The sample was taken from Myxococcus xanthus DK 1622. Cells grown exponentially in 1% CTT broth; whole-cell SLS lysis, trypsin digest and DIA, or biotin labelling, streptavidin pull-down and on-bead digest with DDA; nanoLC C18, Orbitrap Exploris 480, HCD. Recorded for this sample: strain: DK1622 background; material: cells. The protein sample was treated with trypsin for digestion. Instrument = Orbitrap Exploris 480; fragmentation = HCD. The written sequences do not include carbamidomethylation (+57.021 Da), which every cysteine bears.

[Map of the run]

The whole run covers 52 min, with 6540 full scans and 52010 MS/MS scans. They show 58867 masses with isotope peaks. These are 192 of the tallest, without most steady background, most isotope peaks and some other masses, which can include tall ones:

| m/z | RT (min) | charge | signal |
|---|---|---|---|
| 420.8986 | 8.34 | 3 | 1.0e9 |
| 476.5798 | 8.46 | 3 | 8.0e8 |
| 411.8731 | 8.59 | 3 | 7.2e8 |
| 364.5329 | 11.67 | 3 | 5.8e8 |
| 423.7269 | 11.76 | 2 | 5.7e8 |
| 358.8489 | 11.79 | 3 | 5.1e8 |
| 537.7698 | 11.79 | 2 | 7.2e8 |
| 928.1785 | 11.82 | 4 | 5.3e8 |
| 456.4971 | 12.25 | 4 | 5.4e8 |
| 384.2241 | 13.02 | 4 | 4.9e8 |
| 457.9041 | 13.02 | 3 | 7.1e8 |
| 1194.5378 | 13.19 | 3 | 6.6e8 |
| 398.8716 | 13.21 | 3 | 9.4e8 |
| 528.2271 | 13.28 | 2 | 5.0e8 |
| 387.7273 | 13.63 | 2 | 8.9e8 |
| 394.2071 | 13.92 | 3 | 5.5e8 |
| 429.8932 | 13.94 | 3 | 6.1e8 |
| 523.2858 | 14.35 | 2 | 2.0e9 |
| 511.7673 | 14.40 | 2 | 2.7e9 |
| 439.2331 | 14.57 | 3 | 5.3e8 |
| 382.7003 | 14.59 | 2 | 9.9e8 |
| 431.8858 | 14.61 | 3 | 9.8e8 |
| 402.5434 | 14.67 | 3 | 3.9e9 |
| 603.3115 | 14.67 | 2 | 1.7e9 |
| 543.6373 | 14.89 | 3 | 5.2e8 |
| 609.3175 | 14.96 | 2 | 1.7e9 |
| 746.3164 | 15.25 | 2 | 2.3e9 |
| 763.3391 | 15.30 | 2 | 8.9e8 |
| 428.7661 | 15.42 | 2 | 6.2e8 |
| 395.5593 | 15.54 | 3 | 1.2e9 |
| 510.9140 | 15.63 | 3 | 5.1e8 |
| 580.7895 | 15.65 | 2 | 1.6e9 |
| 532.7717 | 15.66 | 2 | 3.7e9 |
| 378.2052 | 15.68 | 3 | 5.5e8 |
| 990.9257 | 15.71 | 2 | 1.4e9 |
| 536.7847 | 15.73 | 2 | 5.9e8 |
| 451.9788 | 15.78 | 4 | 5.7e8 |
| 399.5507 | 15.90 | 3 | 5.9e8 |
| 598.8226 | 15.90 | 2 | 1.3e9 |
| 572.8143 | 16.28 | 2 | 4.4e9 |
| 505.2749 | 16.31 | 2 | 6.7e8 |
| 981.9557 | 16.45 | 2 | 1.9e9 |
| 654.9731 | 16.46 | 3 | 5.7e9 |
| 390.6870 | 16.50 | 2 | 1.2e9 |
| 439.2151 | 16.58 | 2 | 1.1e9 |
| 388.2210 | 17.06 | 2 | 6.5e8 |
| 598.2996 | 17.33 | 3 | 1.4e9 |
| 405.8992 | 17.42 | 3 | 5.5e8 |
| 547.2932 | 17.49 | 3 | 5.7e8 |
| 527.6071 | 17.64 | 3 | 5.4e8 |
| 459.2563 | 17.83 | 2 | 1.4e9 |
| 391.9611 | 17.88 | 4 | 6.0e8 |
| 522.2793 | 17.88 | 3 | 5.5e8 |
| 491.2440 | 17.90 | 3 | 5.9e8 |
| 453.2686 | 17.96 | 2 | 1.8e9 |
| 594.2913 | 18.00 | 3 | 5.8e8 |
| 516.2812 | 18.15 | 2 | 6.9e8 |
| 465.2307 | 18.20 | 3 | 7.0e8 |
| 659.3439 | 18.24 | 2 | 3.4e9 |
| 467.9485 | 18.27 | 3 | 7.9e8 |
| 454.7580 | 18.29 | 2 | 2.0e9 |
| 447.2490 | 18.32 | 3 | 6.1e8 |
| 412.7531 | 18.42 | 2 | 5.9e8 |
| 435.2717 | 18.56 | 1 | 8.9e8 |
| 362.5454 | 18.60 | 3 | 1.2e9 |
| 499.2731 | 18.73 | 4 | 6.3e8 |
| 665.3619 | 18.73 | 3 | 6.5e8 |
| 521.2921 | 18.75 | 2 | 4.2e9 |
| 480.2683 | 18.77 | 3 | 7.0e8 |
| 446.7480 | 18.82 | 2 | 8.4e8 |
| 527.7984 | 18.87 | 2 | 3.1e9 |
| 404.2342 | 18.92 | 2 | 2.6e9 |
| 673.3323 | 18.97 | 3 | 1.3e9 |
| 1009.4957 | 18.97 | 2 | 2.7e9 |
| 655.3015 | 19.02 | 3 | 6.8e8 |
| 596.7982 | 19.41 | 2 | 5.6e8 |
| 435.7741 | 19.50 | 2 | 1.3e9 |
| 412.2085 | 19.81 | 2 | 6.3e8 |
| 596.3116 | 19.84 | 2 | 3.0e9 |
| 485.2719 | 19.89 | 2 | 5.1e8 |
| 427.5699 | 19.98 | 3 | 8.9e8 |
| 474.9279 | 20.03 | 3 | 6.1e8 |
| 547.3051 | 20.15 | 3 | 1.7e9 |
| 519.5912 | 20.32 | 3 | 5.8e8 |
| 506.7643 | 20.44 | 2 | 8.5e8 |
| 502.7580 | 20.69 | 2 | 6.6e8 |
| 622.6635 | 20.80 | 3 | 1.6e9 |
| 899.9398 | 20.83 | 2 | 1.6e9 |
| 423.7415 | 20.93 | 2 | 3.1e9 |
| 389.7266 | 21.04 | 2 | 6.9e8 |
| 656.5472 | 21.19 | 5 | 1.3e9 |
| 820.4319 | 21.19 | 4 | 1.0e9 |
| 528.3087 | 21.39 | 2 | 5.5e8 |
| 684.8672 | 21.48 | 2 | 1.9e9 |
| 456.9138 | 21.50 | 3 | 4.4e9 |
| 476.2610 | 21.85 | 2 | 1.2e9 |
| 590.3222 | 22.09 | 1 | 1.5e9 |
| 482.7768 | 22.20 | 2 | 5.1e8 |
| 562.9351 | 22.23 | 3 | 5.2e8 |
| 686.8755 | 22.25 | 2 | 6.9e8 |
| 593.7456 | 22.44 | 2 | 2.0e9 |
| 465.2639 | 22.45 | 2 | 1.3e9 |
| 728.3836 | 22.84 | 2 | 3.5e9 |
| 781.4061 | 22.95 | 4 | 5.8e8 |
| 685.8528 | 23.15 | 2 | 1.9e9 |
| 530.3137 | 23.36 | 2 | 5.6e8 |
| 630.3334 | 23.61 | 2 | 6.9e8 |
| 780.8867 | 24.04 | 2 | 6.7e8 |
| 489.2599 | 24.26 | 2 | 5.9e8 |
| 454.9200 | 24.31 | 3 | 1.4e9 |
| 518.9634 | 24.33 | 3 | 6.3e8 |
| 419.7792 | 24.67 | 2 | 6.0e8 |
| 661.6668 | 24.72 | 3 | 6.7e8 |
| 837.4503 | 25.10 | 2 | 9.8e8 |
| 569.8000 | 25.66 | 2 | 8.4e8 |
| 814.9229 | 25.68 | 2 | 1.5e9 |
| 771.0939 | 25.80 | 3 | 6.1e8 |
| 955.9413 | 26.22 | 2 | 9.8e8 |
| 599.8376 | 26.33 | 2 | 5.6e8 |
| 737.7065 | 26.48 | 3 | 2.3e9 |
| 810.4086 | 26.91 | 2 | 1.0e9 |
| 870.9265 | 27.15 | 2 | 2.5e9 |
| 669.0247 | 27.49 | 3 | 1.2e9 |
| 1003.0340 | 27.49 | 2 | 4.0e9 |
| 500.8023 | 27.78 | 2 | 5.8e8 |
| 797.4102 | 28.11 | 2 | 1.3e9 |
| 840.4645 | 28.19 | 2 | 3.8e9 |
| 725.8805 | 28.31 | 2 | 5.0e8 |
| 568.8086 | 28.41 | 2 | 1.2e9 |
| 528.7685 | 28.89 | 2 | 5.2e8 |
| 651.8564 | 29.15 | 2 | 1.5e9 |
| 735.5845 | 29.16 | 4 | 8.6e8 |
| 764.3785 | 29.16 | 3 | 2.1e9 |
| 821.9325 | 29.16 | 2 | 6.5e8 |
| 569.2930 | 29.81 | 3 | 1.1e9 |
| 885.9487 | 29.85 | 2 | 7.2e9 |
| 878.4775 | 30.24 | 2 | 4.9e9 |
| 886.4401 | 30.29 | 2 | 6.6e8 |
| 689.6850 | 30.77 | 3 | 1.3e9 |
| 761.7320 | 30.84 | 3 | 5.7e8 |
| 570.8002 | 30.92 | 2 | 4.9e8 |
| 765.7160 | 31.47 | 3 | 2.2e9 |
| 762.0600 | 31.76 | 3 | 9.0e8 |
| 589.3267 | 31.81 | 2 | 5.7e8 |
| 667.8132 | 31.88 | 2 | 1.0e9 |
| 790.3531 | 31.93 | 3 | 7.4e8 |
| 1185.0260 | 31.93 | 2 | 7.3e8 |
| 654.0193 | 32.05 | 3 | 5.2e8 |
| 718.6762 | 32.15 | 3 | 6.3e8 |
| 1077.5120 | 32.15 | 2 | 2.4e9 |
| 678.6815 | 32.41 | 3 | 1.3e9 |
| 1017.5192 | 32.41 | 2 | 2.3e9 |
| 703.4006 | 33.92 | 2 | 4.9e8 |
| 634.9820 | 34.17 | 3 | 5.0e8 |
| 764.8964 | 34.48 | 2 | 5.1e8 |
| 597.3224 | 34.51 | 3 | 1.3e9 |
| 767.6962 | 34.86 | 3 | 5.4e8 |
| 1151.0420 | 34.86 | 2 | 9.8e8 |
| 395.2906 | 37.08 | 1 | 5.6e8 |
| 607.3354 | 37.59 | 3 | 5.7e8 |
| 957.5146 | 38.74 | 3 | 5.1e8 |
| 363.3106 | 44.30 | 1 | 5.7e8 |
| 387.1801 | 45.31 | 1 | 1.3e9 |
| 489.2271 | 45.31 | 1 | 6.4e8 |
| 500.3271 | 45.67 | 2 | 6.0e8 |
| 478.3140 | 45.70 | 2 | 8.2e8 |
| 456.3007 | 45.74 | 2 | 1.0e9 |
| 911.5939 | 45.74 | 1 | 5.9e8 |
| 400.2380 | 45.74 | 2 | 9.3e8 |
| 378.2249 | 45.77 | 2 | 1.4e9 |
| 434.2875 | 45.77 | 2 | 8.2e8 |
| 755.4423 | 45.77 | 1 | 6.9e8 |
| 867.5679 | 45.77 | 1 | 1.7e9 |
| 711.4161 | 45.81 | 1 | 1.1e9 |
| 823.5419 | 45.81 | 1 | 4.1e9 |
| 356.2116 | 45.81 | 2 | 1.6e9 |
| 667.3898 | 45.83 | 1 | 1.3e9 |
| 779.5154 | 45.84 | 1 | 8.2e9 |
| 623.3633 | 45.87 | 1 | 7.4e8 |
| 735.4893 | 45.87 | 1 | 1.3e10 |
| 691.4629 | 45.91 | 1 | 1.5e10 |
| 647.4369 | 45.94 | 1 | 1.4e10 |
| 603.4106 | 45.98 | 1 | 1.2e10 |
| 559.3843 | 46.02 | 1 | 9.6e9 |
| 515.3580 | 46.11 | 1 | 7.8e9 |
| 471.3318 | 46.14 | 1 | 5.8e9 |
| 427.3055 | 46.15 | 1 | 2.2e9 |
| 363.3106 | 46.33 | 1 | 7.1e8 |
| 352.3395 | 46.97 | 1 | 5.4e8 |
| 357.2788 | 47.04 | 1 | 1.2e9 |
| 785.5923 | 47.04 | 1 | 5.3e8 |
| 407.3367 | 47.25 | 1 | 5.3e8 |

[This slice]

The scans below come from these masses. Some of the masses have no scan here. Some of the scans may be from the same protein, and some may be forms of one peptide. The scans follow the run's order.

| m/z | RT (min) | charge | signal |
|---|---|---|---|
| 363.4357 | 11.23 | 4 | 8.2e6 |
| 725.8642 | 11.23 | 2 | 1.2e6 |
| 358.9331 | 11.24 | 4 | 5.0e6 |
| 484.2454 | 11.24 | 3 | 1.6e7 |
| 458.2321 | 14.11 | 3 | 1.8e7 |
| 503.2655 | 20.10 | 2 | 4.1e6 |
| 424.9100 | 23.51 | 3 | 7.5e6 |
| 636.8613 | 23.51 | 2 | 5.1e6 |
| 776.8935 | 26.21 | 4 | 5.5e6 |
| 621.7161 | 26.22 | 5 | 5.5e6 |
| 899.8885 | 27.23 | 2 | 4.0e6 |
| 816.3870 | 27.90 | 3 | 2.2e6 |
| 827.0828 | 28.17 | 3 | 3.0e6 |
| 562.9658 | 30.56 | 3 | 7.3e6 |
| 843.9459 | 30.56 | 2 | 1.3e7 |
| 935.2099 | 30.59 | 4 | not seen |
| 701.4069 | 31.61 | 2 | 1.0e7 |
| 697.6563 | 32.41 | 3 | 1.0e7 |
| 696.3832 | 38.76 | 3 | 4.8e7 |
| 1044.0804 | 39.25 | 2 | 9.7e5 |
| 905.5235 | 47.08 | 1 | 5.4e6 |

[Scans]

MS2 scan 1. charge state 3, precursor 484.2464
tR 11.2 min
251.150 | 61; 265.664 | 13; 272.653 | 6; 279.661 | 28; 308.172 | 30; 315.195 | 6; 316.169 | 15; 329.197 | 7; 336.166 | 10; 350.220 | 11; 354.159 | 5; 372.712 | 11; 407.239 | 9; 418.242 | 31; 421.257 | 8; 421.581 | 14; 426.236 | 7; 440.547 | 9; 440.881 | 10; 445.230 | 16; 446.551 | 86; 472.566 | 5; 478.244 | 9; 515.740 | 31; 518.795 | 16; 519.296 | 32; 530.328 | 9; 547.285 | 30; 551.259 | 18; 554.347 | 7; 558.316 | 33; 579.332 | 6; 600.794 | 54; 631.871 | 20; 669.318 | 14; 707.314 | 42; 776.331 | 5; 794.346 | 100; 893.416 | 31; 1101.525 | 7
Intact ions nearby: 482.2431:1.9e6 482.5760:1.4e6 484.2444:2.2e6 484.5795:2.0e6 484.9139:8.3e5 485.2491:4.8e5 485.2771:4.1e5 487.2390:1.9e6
Putative peptide: LHVAHVSCEGSVR
Certainty: high, 99%
Source protein: Dihydroorotase (pyrC, Q1D6L8)
Interpreted peaks: 418.24 (y4), 547.29 (y5), 707.31 (y6), 354.16 (y6++), 794.35 (y7), 893.42 (y8), 515.74 (y9++), 551.26 (y10++), 600.79 (y11++), 669.32 (y12++), 446.55 (y12+++), 251.15 (b2), 350.22 (b3), 421.26 (b4), 558.32 (b5), 279.66 (b5++), 329.20 (b6++), 372.71 (b7++), 776.33 (y7-H2O), 478.24 (precursor-H2O+++), 308.17 (HVA internal), 407.24 (VAHV internal), 445.23 (HVAH internal)

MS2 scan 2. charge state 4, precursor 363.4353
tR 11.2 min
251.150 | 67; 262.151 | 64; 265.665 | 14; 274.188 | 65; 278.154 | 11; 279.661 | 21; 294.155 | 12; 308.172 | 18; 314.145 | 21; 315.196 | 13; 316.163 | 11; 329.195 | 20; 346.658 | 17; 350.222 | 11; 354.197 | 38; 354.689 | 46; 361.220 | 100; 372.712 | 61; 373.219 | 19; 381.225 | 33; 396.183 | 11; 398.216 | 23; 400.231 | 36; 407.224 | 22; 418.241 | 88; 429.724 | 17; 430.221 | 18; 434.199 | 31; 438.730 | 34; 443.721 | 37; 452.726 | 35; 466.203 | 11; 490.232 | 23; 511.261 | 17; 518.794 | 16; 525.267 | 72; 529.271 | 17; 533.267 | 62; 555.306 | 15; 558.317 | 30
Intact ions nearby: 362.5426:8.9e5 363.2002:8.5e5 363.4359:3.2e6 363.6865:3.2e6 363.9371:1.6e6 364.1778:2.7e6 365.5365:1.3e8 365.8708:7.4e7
Same neutral mass as scan 1, in a different charge state and at about the same time. Shared peaks include scan 1's b2, b3, b5, b5++, b6++, b7++ and y4.
Putative peptide: LHVAHVSCEGSVR
Certainty: high, 99%
Source protein: Dihydroorotase (pyrC, Q1D6L8)
Interpreted peaks: 274.19 (y2), 361.22 (y3), 418.24 (y4), 251.15 (b2), 350.22 (b3), 558.32 (b5), 279.66 (b5++), 329.20 (b6++), 372.71 (b7++), 452.73 (b8++), 400.23 (y4-H2O), 529.27 (y5-H2O), 443.72 (b8-H2O++), 308.17 (HVA internal)

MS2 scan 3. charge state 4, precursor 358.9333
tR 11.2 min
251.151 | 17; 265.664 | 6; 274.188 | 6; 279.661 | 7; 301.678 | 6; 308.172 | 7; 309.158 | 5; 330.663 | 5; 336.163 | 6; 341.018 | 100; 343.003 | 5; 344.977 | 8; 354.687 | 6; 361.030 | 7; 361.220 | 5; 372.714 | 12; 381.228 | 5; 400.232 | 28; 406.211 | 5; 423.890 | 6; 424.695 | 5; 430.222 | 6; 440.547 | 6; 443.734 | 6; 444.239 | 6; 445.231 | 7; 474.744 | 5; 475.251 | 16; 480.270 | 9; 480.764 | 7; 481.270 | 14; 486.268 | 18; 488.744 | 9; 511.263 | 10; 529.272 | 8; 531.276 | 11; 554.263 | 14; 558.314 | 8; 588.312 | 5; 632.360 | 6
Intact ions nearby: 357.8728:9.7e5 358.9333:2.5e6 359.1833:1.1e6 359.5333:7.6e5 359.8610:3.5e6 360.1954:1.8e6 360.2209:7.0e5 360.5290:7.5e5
Relative to scan 2, the neutral mass is about 18.01 Da lighter. Recurring here: scan 2's b2, b5, b5++, b7++ and y2. Shifted by that mass: scan 2's y4 to 400.23.
Putative peptide: LHVAHVSCEGS(-18.01)VR
Certainty: low, 60%
Alternatives: LHVAHVSCE(-18.01)GSVR [very low, 20%]; other [very low, 20%]
Same sequence; the site is what is uncertain.
Source protein: Dihydroorotase (pyrC, Q1D6L8), if the peptide is right
Interpreted peaks (first sequence): 274.19 (y2), 400.23 (y4), 529.27 (y5), 440.55 (y12+++), 330.66 (y12++++), 251.15 (b2), 558.31 (b5), 279.66 (b5++), 372.71 (b7++), 511.26 (y5-H2O), 308.17 (HVA internal), 445.23 (HVAH internal)

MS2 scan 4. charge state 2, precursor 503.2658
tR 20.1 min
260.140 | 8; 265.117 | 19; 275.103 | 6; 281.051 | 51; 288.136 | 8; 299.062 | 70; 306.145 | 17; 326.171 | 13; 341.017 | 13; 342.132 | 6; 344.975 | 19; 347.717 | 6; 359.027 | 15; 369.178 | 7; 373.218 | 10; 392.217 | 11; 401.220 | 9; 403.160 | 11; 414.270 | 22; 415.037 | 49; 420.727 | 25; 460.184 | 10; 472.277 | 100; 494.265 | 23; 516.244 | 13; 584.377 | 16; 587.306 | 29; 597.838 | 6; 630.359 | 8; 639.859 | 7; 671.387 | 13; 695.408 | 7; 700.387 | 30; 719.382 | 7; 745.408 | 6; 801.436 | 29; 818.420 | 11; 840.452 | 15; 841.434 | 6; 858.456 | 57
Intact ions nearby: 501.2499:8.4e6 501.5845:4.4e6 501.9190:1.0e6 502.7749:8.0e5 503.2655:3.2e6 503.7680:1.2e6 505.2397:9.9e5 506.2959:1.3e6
Putative peptide: FGTLDPEVK
Certainty: high, 99%
Source protein: Lipoprotein (MXAN_2837, Q1D8H5)
Interpreted peaks: 472.28 (y4), 587.31 (y5), 700.39 (y6), 801.44 (y7), 401.22 (y7++), 858.46 (y8), 306.15 (b3), 392.22 (y7-H2O++), 840.45 (y8-H2O), 841.43 (y8-NH3), 420.73 (y8-H2O++), 288.14 (b3-H2O), 516.24 (b5-H2O), 494.27 (precursor-H2O++), 326.17 (LDP internal), 342.13 (DPE internal)

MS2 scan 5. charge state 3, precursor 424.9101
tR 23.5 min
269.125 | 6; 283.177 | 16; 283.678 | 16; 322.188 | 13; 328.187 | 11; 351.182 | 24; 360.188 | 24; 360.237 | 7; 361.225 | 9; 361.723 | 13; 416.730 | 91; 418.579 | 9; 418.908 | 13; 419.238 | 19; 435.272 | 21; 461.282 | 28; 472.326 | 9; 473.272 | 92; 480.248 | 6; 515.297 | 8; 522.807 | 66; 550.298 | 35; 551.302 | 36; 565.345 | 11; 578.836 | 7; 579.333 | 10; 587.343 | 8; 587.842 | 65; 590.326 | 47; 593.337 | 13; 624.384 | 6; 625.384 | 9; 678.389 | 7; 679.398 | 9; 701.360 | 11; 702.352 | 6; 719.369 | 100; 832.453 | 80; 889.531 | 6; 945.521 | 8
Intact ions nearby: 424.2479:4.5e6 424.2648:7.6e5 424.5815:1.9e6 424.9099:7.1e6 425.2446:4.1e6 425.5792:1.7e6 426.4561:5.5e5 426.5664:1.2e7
Putative peptide: DLVLLEETKGR
Certainty: high, 99%
Source protein: Dihydroorotase (pyrC, Q1D6L8)
Interpreted peaks: 360.24 (y3), 461.28 (y4), 590.33 (y5), 719.37 (y6), 360.19 (y6++), 832.45 (y7), 416.73 (y7++), 473.27 (y8++), 522.81 (y9++), 328.19 (b3), 701.36 (y6-H2O), 351.18 (y6-H2O++), 418.91 (precursor-H2O+++), 419.24 (precursor-NH3+++)

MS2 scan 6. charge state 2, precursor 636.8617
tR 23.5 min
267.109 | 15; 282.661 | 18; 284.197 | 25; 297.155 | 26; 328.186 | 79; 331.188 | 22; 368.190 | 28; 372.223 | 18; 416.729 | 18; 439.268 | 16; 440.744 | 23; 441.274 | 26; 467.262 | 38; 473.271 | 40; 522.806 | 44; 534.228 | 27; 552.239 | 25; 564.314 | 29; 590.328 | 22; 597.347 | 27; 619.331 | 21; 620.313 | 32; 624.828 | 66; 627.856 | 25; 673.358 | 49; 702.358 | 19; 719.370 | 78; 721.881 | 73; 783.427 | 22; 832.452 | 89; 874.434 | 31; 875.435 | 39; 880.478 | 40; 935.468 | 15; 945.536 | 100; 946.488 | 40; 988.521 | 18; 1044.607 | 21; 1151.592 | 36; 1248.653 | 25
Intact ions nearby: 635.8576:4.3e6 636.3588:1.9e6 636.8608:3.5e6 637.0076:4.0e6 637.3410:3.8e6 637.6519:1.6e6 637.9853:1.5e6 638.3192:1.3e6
The same neutral mass as scan 5, at another charge and at about the same time. Shared peaks include that scan's b3, y5, y6, y7, y7++, y8++ and y9++.
Putative peptide: DLVLLEETKGR
Certainty: high, 99%
Source protein: Dihydroorotase (pyrC, Q1D6L8)
Interpreted peaks: 590.33 (y5), 719.37 (y6), 832.45 (y7), 416.73 (y7++), 945.54 (y8), 473.27 (y8++), 1044.61 (y9), 522.81 (y9++), 328.19 (b3), 441.27 (b4), 627.86 (precursor-H2O++)
Further peaks fit a co-eluting peptide: APAQVPPPPSSPWALHTR (3+, m/z 637.01): 368.19 (b4), 467.26 (b5), 564.31 (b6), 597.35 (y5), 783.43 (y6), 880.48 (y7), 1151.59 (y10), 1248.65 (y11)

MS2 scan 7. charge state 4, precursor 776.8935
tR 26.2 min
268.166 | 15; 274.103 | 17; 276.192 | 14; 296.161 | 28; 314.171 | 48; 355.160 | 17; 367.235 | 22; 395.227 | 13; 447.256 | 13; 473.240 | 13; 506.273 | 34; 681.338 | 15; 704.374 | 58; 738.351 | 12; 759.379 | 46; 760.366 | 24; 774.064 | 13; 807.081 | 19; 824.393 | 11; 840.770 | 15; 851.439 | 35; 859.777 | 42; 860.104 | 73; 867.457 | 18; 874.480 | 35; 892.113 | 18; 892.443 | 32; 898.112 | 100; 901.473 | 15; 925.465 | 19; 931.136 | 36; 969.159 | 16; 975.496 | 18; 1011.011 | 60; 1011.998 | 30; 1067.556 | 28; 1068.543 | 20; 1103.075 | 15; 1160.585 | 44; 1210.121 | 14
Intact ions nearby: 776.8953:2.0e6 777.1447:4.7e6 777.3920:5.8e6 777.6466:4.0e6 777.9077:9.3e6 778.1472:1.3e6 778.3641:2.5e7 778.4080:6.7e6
Putative peptide: EALVDGTVDAIATDHAPHGVLDKQVEFEK
Certainty: fairly high, 90%
Source protein: Dihydroorotase (pyrC, Q1D6L8)
Interpreted peaks: 867.46 (y15++), 975.50 (y17++), 1011.01 (y18++), 1067.56 (y19++), 1103.08 (y20++), 1160.59 (y21++), 774.06 (y21+++), 1210.12 (y22++), 807.08 (y22+++), 840.77 (y23+++), 859.78 (y24+++), 898.11 (y25+++), 931.14 (y26+++), 314.17 (b3), 296.16 (b3-H2O), 395.23 (b4-H2O), 274.10 (DGT internal), 860.10 (y24+++ isotope)

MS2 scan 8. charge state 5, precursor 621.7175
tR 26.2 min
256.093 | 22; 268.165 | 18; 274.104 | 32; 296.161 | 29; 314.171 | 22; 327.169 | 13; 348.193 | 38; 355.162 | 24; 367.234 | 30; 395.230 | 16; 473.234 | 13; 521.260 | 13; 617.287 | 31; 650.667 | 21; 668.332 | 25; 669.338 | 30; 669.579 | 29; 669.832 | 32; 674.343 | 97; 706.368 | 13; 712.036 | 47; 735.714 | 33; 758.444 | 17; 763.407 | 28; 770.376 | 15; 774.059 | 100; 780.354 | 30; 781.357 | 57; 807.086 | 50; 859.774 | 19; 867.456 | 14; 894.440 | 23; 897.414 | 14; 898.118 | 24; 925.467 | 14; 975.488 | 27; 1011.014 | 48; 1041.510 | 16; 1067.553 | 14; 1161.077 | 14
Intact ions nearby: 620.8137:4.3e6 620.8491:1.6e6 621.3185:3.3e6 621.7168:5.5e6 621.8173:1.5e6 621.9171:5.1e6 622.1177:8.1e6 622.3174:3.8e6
The same neutral mass as scan 7, at another charge and at about the same time. The peaks in common include scan 7's y15++, y17++, y18++, y19++, y21+++, y22+++, y24+++ and y25+++.
Putative peptide: EALVDGTVDAIATDHAPHGVLDKQVEFEK
Certainty: fairly high, 90%
Source protein: Dihydroorotase (pyrC, Q1D6L8)
Interpreted peaks: 763.41 (y13++), 867.46 (y15++), 975.49 (y17++), 650.67 (y17+++), 1011.01 (y18++), 674.34 (y18+++), 1067.55 (y19++), 712.04 (y19+++), 735.71 (y20+++), 774.06 (y21+++), 807.09 (y22+++), 859.77 (y24+++), 898.12 (y25+++), 314.17 (b3), 706.37 (y12-NH3++), 296.16 (b3-H2O), 395.23 (b4-H2O), 668.33 (b7-H2O), 256.09 (DGT-H2O internal), 274.10 (DGT internal)

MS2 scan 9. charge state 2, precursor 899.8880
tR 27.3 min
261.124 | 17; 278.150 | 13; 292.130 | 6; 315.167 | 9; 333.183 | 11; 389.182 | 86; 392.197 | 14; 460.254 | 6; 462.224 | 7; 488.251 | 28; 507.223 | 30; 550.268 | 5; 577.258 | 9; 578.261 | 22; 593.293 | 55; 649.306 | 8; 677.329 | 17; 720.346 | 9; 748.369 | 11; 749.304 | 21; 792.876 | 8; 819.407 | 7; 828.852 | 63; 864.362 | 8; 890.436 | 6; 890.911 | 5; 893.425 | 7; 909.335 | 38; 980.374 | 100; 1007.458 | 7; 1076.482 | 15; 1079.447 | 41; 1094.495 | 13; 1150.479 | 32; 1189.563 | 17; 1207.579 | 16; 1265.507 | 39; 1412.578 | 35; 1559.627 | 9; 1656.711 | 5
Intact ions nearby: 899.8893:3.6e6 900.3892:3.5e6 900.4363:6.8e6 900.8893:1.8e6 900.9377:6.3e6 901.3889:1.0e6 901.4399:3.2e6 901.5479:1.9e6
Putative peptide: AAPFFDAVACGDDESAR
Certainty: high, 99%
Source protein: Uncharacterized protein (MXAN_7129, Q1CWI1)
Interpreted peaks: 333.18 (y3), 462.22 (y4), 577.26 (y5), 749.30 (y7), 909.34 (y8), 980.37 (y9), 1079.45 (y10), 1150.48 (y11), 1265.51 (y12), 1412.58 (y13), 1559.63 (y14), 1656.71 (y15), 828.85 (y15++), 864.36 (y16++), 649.31 (b6), 720.35 (b7), 819.41 (b8), 890.44 (b9), 392.20 (PFF internal), 507.22 (PFFD internal), 578.26 (PFFDA internal), 677.33 (PFFDAV internal)

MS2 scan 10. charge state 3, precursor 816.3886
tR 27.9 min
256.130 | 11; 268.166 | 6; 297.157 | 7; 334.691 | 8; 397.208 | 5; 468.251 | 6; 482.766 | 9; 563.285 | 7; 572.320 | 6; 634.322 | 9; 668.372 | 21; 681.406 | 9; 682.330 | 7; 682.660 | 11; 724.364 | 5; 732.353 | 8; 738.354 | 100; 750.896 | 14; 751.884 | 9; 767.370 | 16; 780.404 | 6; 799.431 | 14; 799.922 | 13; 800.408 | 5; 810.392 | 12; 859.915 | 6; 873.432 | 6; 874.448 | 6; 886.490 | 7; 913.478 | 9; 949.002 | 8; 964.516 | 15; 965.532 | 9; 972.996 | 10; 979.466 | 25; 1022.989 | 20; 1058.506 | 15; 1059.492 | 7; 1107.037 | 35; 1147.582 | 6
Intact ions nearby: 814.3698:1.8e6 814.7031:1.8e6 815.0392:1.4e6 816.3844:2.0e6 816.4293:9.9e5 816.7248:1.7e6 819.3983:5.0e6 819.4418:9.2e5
Putative peptide: FSPASPDKDREYEEDFLFVR
Certainty: fairly high, 90%
Source protein: Uncharacterized protein (MXAN_7129, Q1CWI1)
Interpreted peaks: 681.41 (y5), 873.43 (y13++), 979.47 (y15++), 1022.99 (y16++), 1058.51 (y17++), 1107.04 (y18++), 738.35 (y18+++), 767.37 (y19+++), 810.39 (precursor-H2O+++), 256.13 (SPA internal)

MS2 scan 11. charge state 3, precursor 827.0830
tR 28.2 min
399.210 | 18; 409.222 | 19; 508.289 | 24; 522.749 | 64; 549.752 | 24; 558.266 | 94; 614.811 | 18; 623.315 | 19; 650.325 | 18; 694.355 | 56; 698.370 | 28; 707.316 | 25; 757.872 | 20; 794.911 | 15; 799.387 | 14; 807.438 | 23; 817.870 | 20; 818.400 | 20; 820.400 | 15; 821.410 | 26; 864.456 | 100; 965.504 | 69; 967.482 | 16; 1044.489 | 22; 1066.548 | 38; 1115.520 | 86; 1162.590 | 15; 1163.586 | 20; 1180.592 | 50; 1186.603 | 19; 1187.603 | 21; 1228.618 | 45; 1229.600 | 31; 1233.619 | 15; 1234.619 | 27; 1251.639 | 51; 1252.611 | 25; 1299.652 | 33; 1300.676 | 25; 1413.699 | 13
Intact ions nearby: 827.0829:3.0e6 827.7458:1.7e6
Putative peptide: NQRPFTNADAIANTTGIADVSFR
Certainty: high, 99%
Source protein: Lipoprotein (MXAN_2837, Q1D8H5)
Interpreted peaks: 409.22 (y3), 508.29 (y4), 623.32 (y5), 694.36 (y6), 807.44 (y7), 864.46 (y8), 965.50 (y9), 1066.55 (y10), 1180.59 (y11), 1251.64 (y12), 399.21 (b3), 1044.49 (b9), 522.75 (b9++), 1115.52 (b10), 558.27 (b10++), 1228.62 (b11), 614.81 (b11++), 1299.65 (b12), 650.33 (b12++), 1413.70 (b13), 757.87 (b14++), 1162.59 (y11-H2O), 1163.59 (y11-NH3), 1233.62 (y12-H2O), 1234.62 (y12-NH3), 549.75 (b10-NH3++), 799.39 (b15-H2O++), 821.41 (precursor-NH3+++)

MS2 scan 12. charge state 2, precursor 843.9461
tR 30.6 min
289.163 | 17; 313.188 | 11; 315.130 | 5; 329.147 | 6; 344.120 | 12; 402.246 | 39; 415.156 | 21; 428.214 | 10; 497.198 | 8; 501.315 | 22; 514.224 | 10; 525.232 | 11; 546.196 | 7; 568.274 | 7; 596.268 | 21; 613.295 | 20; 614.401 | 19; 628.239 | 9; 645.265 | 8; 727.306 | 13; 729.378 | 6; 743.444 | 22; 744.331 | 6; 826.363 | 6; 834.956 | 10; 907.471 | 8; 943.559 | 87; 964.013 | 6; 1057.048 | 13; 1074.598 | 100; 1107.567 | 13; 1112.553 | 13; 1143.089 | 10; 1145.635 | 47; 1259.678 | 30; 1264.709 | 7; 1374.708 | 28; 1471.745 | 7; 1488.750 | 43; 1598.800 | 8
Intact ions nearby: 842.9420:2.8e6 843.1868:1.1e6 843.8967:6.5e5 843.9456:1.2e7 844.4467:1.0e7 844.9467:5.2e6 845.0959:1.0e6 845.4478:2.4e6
Putative peptide: VVNDNAMVTELVLNR
Certainty: high, 99%
Source protein: Dihydroorotase (pyrC, Q1D6L8)
Interpreted peaks: 289.16 (y2), 402.25 (y3), 501.32 (y4), 614.40 (y5), 743.44 (y6), 943.56 (y8), 1074.60 (y9), 1145.64 (y10), 1259.68 (y11), 1374.71 (y12), 1488.75 (y13), 313.19 (b3), 428.21 (b4), 613.30 (b6), 744.33 (b7), 525.23 (b5-NH3), 596.27 (b6-NH3), 727.31 (b7-NH3), 329.15 (VND internal), 344.12 (NDN internal), 415.16 (NDNA internal)

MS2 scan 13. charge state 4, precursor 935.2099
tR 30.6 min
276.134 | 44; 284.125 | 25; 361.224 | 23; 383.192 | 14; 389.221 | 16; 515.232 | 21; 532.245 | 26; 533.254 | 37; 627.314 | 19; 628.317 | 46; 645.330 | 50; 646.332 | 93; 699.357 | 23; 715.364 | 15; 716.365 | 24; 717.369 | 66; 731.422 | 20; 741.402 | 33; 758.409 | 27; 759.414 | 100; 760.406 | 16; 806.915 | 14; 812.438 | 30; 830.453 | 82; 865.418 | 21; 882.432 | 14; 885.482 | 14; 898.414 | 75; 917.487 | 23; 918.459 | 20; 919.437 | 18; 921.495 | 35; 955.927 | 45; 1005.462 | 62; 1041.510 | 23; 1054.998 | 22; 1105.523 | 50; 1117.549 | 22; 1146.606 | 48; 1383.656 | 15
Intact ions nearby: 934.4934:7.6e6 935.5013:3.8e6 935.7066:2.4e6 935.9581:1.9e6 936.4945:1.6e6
Putative peptide: AFGLPGGHLAPGAPADVTVVDPDAEWTVDAHQFHSR
Certainty: fairly high, 90%
Source protein: Dihydroorotase (pyrC, Q1D6L8)
Interpreted peaks: 882.43 (y7), 1383.66 (y11), 898.41 (y15++), 955.93 (y16++), 1005.46 (y17++), 1055.00 (y18++), 1105.52 (y19++), 276.13 (b3), 389.22 (b4), 921.50 (b10), 1146.61 (b13), 715.36 (b16++), 865.42 (y7-NH3), 361.22 (a4), 284.13 (PAD internal), 383.19 (PADV internal)

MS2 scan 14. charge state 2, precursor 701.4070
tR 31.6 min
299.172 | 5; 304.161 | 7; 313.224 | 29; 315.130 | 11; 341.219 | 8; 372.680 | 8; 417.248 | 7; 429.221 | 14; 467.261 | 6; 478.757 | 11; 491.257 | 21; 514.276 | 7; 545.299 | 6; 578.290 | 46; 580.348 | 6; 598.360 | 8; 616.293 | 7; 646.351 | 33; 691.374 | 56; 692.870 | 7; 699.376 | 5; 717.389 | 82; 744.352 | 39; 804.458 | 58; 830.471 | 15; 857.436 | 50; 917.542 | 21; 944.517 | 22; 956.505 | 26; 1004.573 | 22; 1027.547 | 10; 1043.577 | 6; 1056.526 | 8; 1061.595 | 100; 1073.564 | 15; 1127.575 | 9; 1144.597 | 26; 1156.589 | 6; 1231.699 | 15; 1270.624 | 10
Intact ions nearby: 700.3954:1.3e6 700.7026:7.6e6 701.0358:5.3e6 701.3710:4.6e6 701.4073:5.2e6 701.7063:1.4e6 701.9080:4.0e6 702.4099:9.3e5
Putative peptide: VAGIGSLLLSGTSAR
Certainty: high, 99%
Source protein: Uncharacterized protein (MXAN_7129, Q1CWI1)
Interpreted peaks: 491.26 (y5), 578.29 (y6), 691.37 (y7), 804.46 (y8), 917.54 (y9), 1004.57 (y10), 1061.60 (y11), 1231.70 (y13), 341.22 (b4), 598.36 (b7), 1043.58 (y11-H2O), 467.26 (b6-H2O), 580.35 (b7-H2O), 313.22 (a4), 299.17 (AGIG internal)
Further peaks fit a co-eluting peptide: KAETDAQLVAENIATQLER (3+, m/z 700.70): 304.16 (y2), 417.25 (y3), 616.29 (b6), 646.35 (y5), 717.39 (y6), 744.35 (b7), 830.47 (y7), 857.44 (b8), 944.52 (y8), 956.51 (b9), 1027.55 (b10), 1073.56 (y9), 1144.60 (y10), 1156.59 (b11), 1270.62 (b12)

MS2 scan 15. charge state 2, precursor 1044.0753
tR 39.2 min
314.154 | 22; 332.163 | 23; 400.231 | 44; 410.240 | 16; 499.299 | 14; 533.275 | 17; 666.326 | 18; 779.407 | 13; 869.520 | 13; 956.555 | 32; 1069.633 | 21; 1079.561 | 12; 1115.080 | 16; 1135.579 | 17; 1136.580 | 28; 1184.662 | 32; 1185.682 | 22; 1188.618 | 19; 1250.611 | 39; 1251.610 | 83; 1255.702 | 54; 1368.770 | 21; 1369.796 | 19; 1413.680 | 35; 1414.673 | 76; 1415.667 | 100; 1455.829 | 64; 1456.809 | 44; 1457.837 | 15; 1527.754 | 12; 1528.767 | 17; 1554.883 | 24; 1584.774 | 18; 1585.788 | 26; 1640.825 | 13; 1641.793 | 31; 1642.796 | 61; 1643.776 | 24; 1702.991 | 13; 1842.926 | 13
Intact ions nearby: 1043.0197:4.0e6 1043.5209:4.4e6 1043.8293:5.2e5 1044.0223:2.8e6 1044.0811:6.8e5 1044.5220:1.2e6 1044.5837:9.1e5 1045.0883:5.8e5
Putative peptide: AVSQFVSLADISSVALVGPAR
Certainty: high, 99%
Source protein: Lipoprotein (MXAN_2837, Q1D8H5)
Interpreted peaks: 400.23 (y4), 499.30 (y5), 869.52 (y9), 956.56 (y10), 1069.63 (y11), 1184.66 (y12), 1255.70 (y13), 1368.77 (y14), 1455.83 (y15), 1554.88 (y16), 533.28 (b5)

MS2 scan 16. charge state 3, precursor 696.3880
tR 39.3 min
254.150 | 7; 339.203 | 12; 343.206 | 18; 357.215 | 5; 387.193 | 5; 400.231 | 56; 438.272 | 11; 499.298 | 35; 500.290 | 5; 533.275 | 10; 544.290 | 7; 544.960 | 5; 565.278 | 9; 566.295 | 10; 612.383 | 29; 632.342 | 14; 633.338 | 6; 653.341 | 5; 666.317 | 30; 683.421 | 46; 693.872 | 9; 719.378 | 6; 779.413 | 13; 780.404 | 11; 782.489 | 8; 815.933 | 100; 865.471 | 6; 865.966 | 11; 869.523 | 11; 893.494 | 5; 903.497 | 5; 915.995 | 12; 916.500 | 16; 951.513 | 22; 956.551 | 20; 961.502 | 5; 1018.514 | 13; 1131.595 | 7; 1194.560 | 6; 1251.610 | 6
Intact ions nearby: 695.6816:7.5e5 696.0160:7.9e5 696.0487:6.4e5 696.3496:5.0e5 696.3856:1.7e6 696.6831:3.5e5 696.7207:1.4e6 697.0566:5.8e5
The same neutral mass as scan 15, in a different charge state and at about the same time. The peaks in common include that scan's b5, y4, y5, y9 and y10.
Putative peptide: AVSQFVSLADISSVALVGPAR
Certainty: high, 99%
Source protein: Lipoprotein (MXAN_2837, Q1D8H5)
Interpreted peaks: 343.21 (y3), 400.23 (y4), 499.30 (y5), 612.38 (y6), 683.42 (y7), 782.49 (y8), 869.52 (y9), 956.55 (y10), 533.28 (b5), 632.34 (b6), 719.38 (b7), 903.50 (b9), 1018.51 (b10), 1131.60 (b11), 254.15 (VGP internal)

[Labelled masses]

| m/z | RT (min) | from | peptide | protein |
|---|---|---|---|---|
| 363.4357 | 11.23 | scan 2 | LHVAHVSCEGSVR | pyrC |
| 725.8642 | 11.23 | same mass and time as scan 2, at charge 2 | LHVAHVSCEGSVR | pyrC |
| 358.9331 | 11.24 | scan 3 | LHVAHVSCEGS(-18.01)VR (uncertain) | pyrC, if the peptide is right |
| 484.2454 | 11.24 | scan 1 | LHVAHVSCEGSVR | pyrC |
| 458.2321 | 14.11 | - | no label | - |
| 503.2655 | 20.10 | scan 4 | FGTLDPEVK | Lipoprotein (Q1D8H5) |
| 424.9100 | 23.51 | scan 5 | DLVLLEETKGR | pyrC |
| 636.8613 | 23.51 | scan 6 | DLVLLEETKGR | pyrC |
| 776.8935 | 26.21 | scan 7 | EALVDGTVDAIATDHAPHGVLDKQVEFEK | pyrC |
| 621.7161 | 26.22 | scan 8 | EALVDGTVDAIATDHAPHGVLDKQVEFEK | pyrC |
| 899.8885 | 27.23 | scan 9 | AAPFFDAVACGDDESAR | Uncharacterized protein (Q1CWI1) |
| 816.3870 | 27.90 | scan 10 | FSPASPDKDREYEEDFLFVR | Uncharacterized protein (Q1CWI1) |
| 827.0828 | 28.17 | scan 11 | NQRPFTNADAIANTTGIADVSFR | Lipoprotein (Q1D8H5) |
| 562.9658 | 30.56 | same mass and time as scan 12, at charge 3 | VVNDNAMVTELVLNR | pyrC |
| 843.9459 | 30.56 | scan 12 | VVNDNAMVTELVLNR | pyrC |
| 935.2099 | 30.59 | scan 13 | AFGLPGGHLAPGAPADVTVVDPDAEWTVDAHQFHSR | pyrC |
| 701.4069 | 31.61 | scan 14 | VAGIGSLLLSGTSAR | Uncharacterized protein (Q1CWI1) |
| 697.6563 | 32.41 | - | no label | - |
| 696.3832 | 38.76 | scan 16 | AVSQFVSLADISSVALVGPAR | Lipoprotein (Q1D8H5) |
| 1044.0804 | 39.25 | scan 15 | AVSQFVSLADISSVALVGPAR | Lipoprotein (Q1D8H5) |
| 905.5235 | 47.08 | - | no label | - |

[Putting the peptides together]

- Scans 1, 2, 5, 6, 7, 8, 12 and 13: 5 peptides of Dihydroorotase (pyrC, Q1D6L8). These scans cover residues 101-115, 221-244, 296-324 and 364-399 of its 437 residues. Scan 3 may belong here too.
- Scans 4, 11, 15 and 16: 3 peptides of Lipoprotein (MXAN_2837, Q1D8H5). These scans cover residues 81-101, 164-186 and 277-285 of its 338 residues.
- Scans 9, 10 and 14: 3 peptides of Uncharacterized protein (MXAN_7129, Q1CWI1). These scans cover residues 43-57, 86-102 and 107-126 of its 256 residues.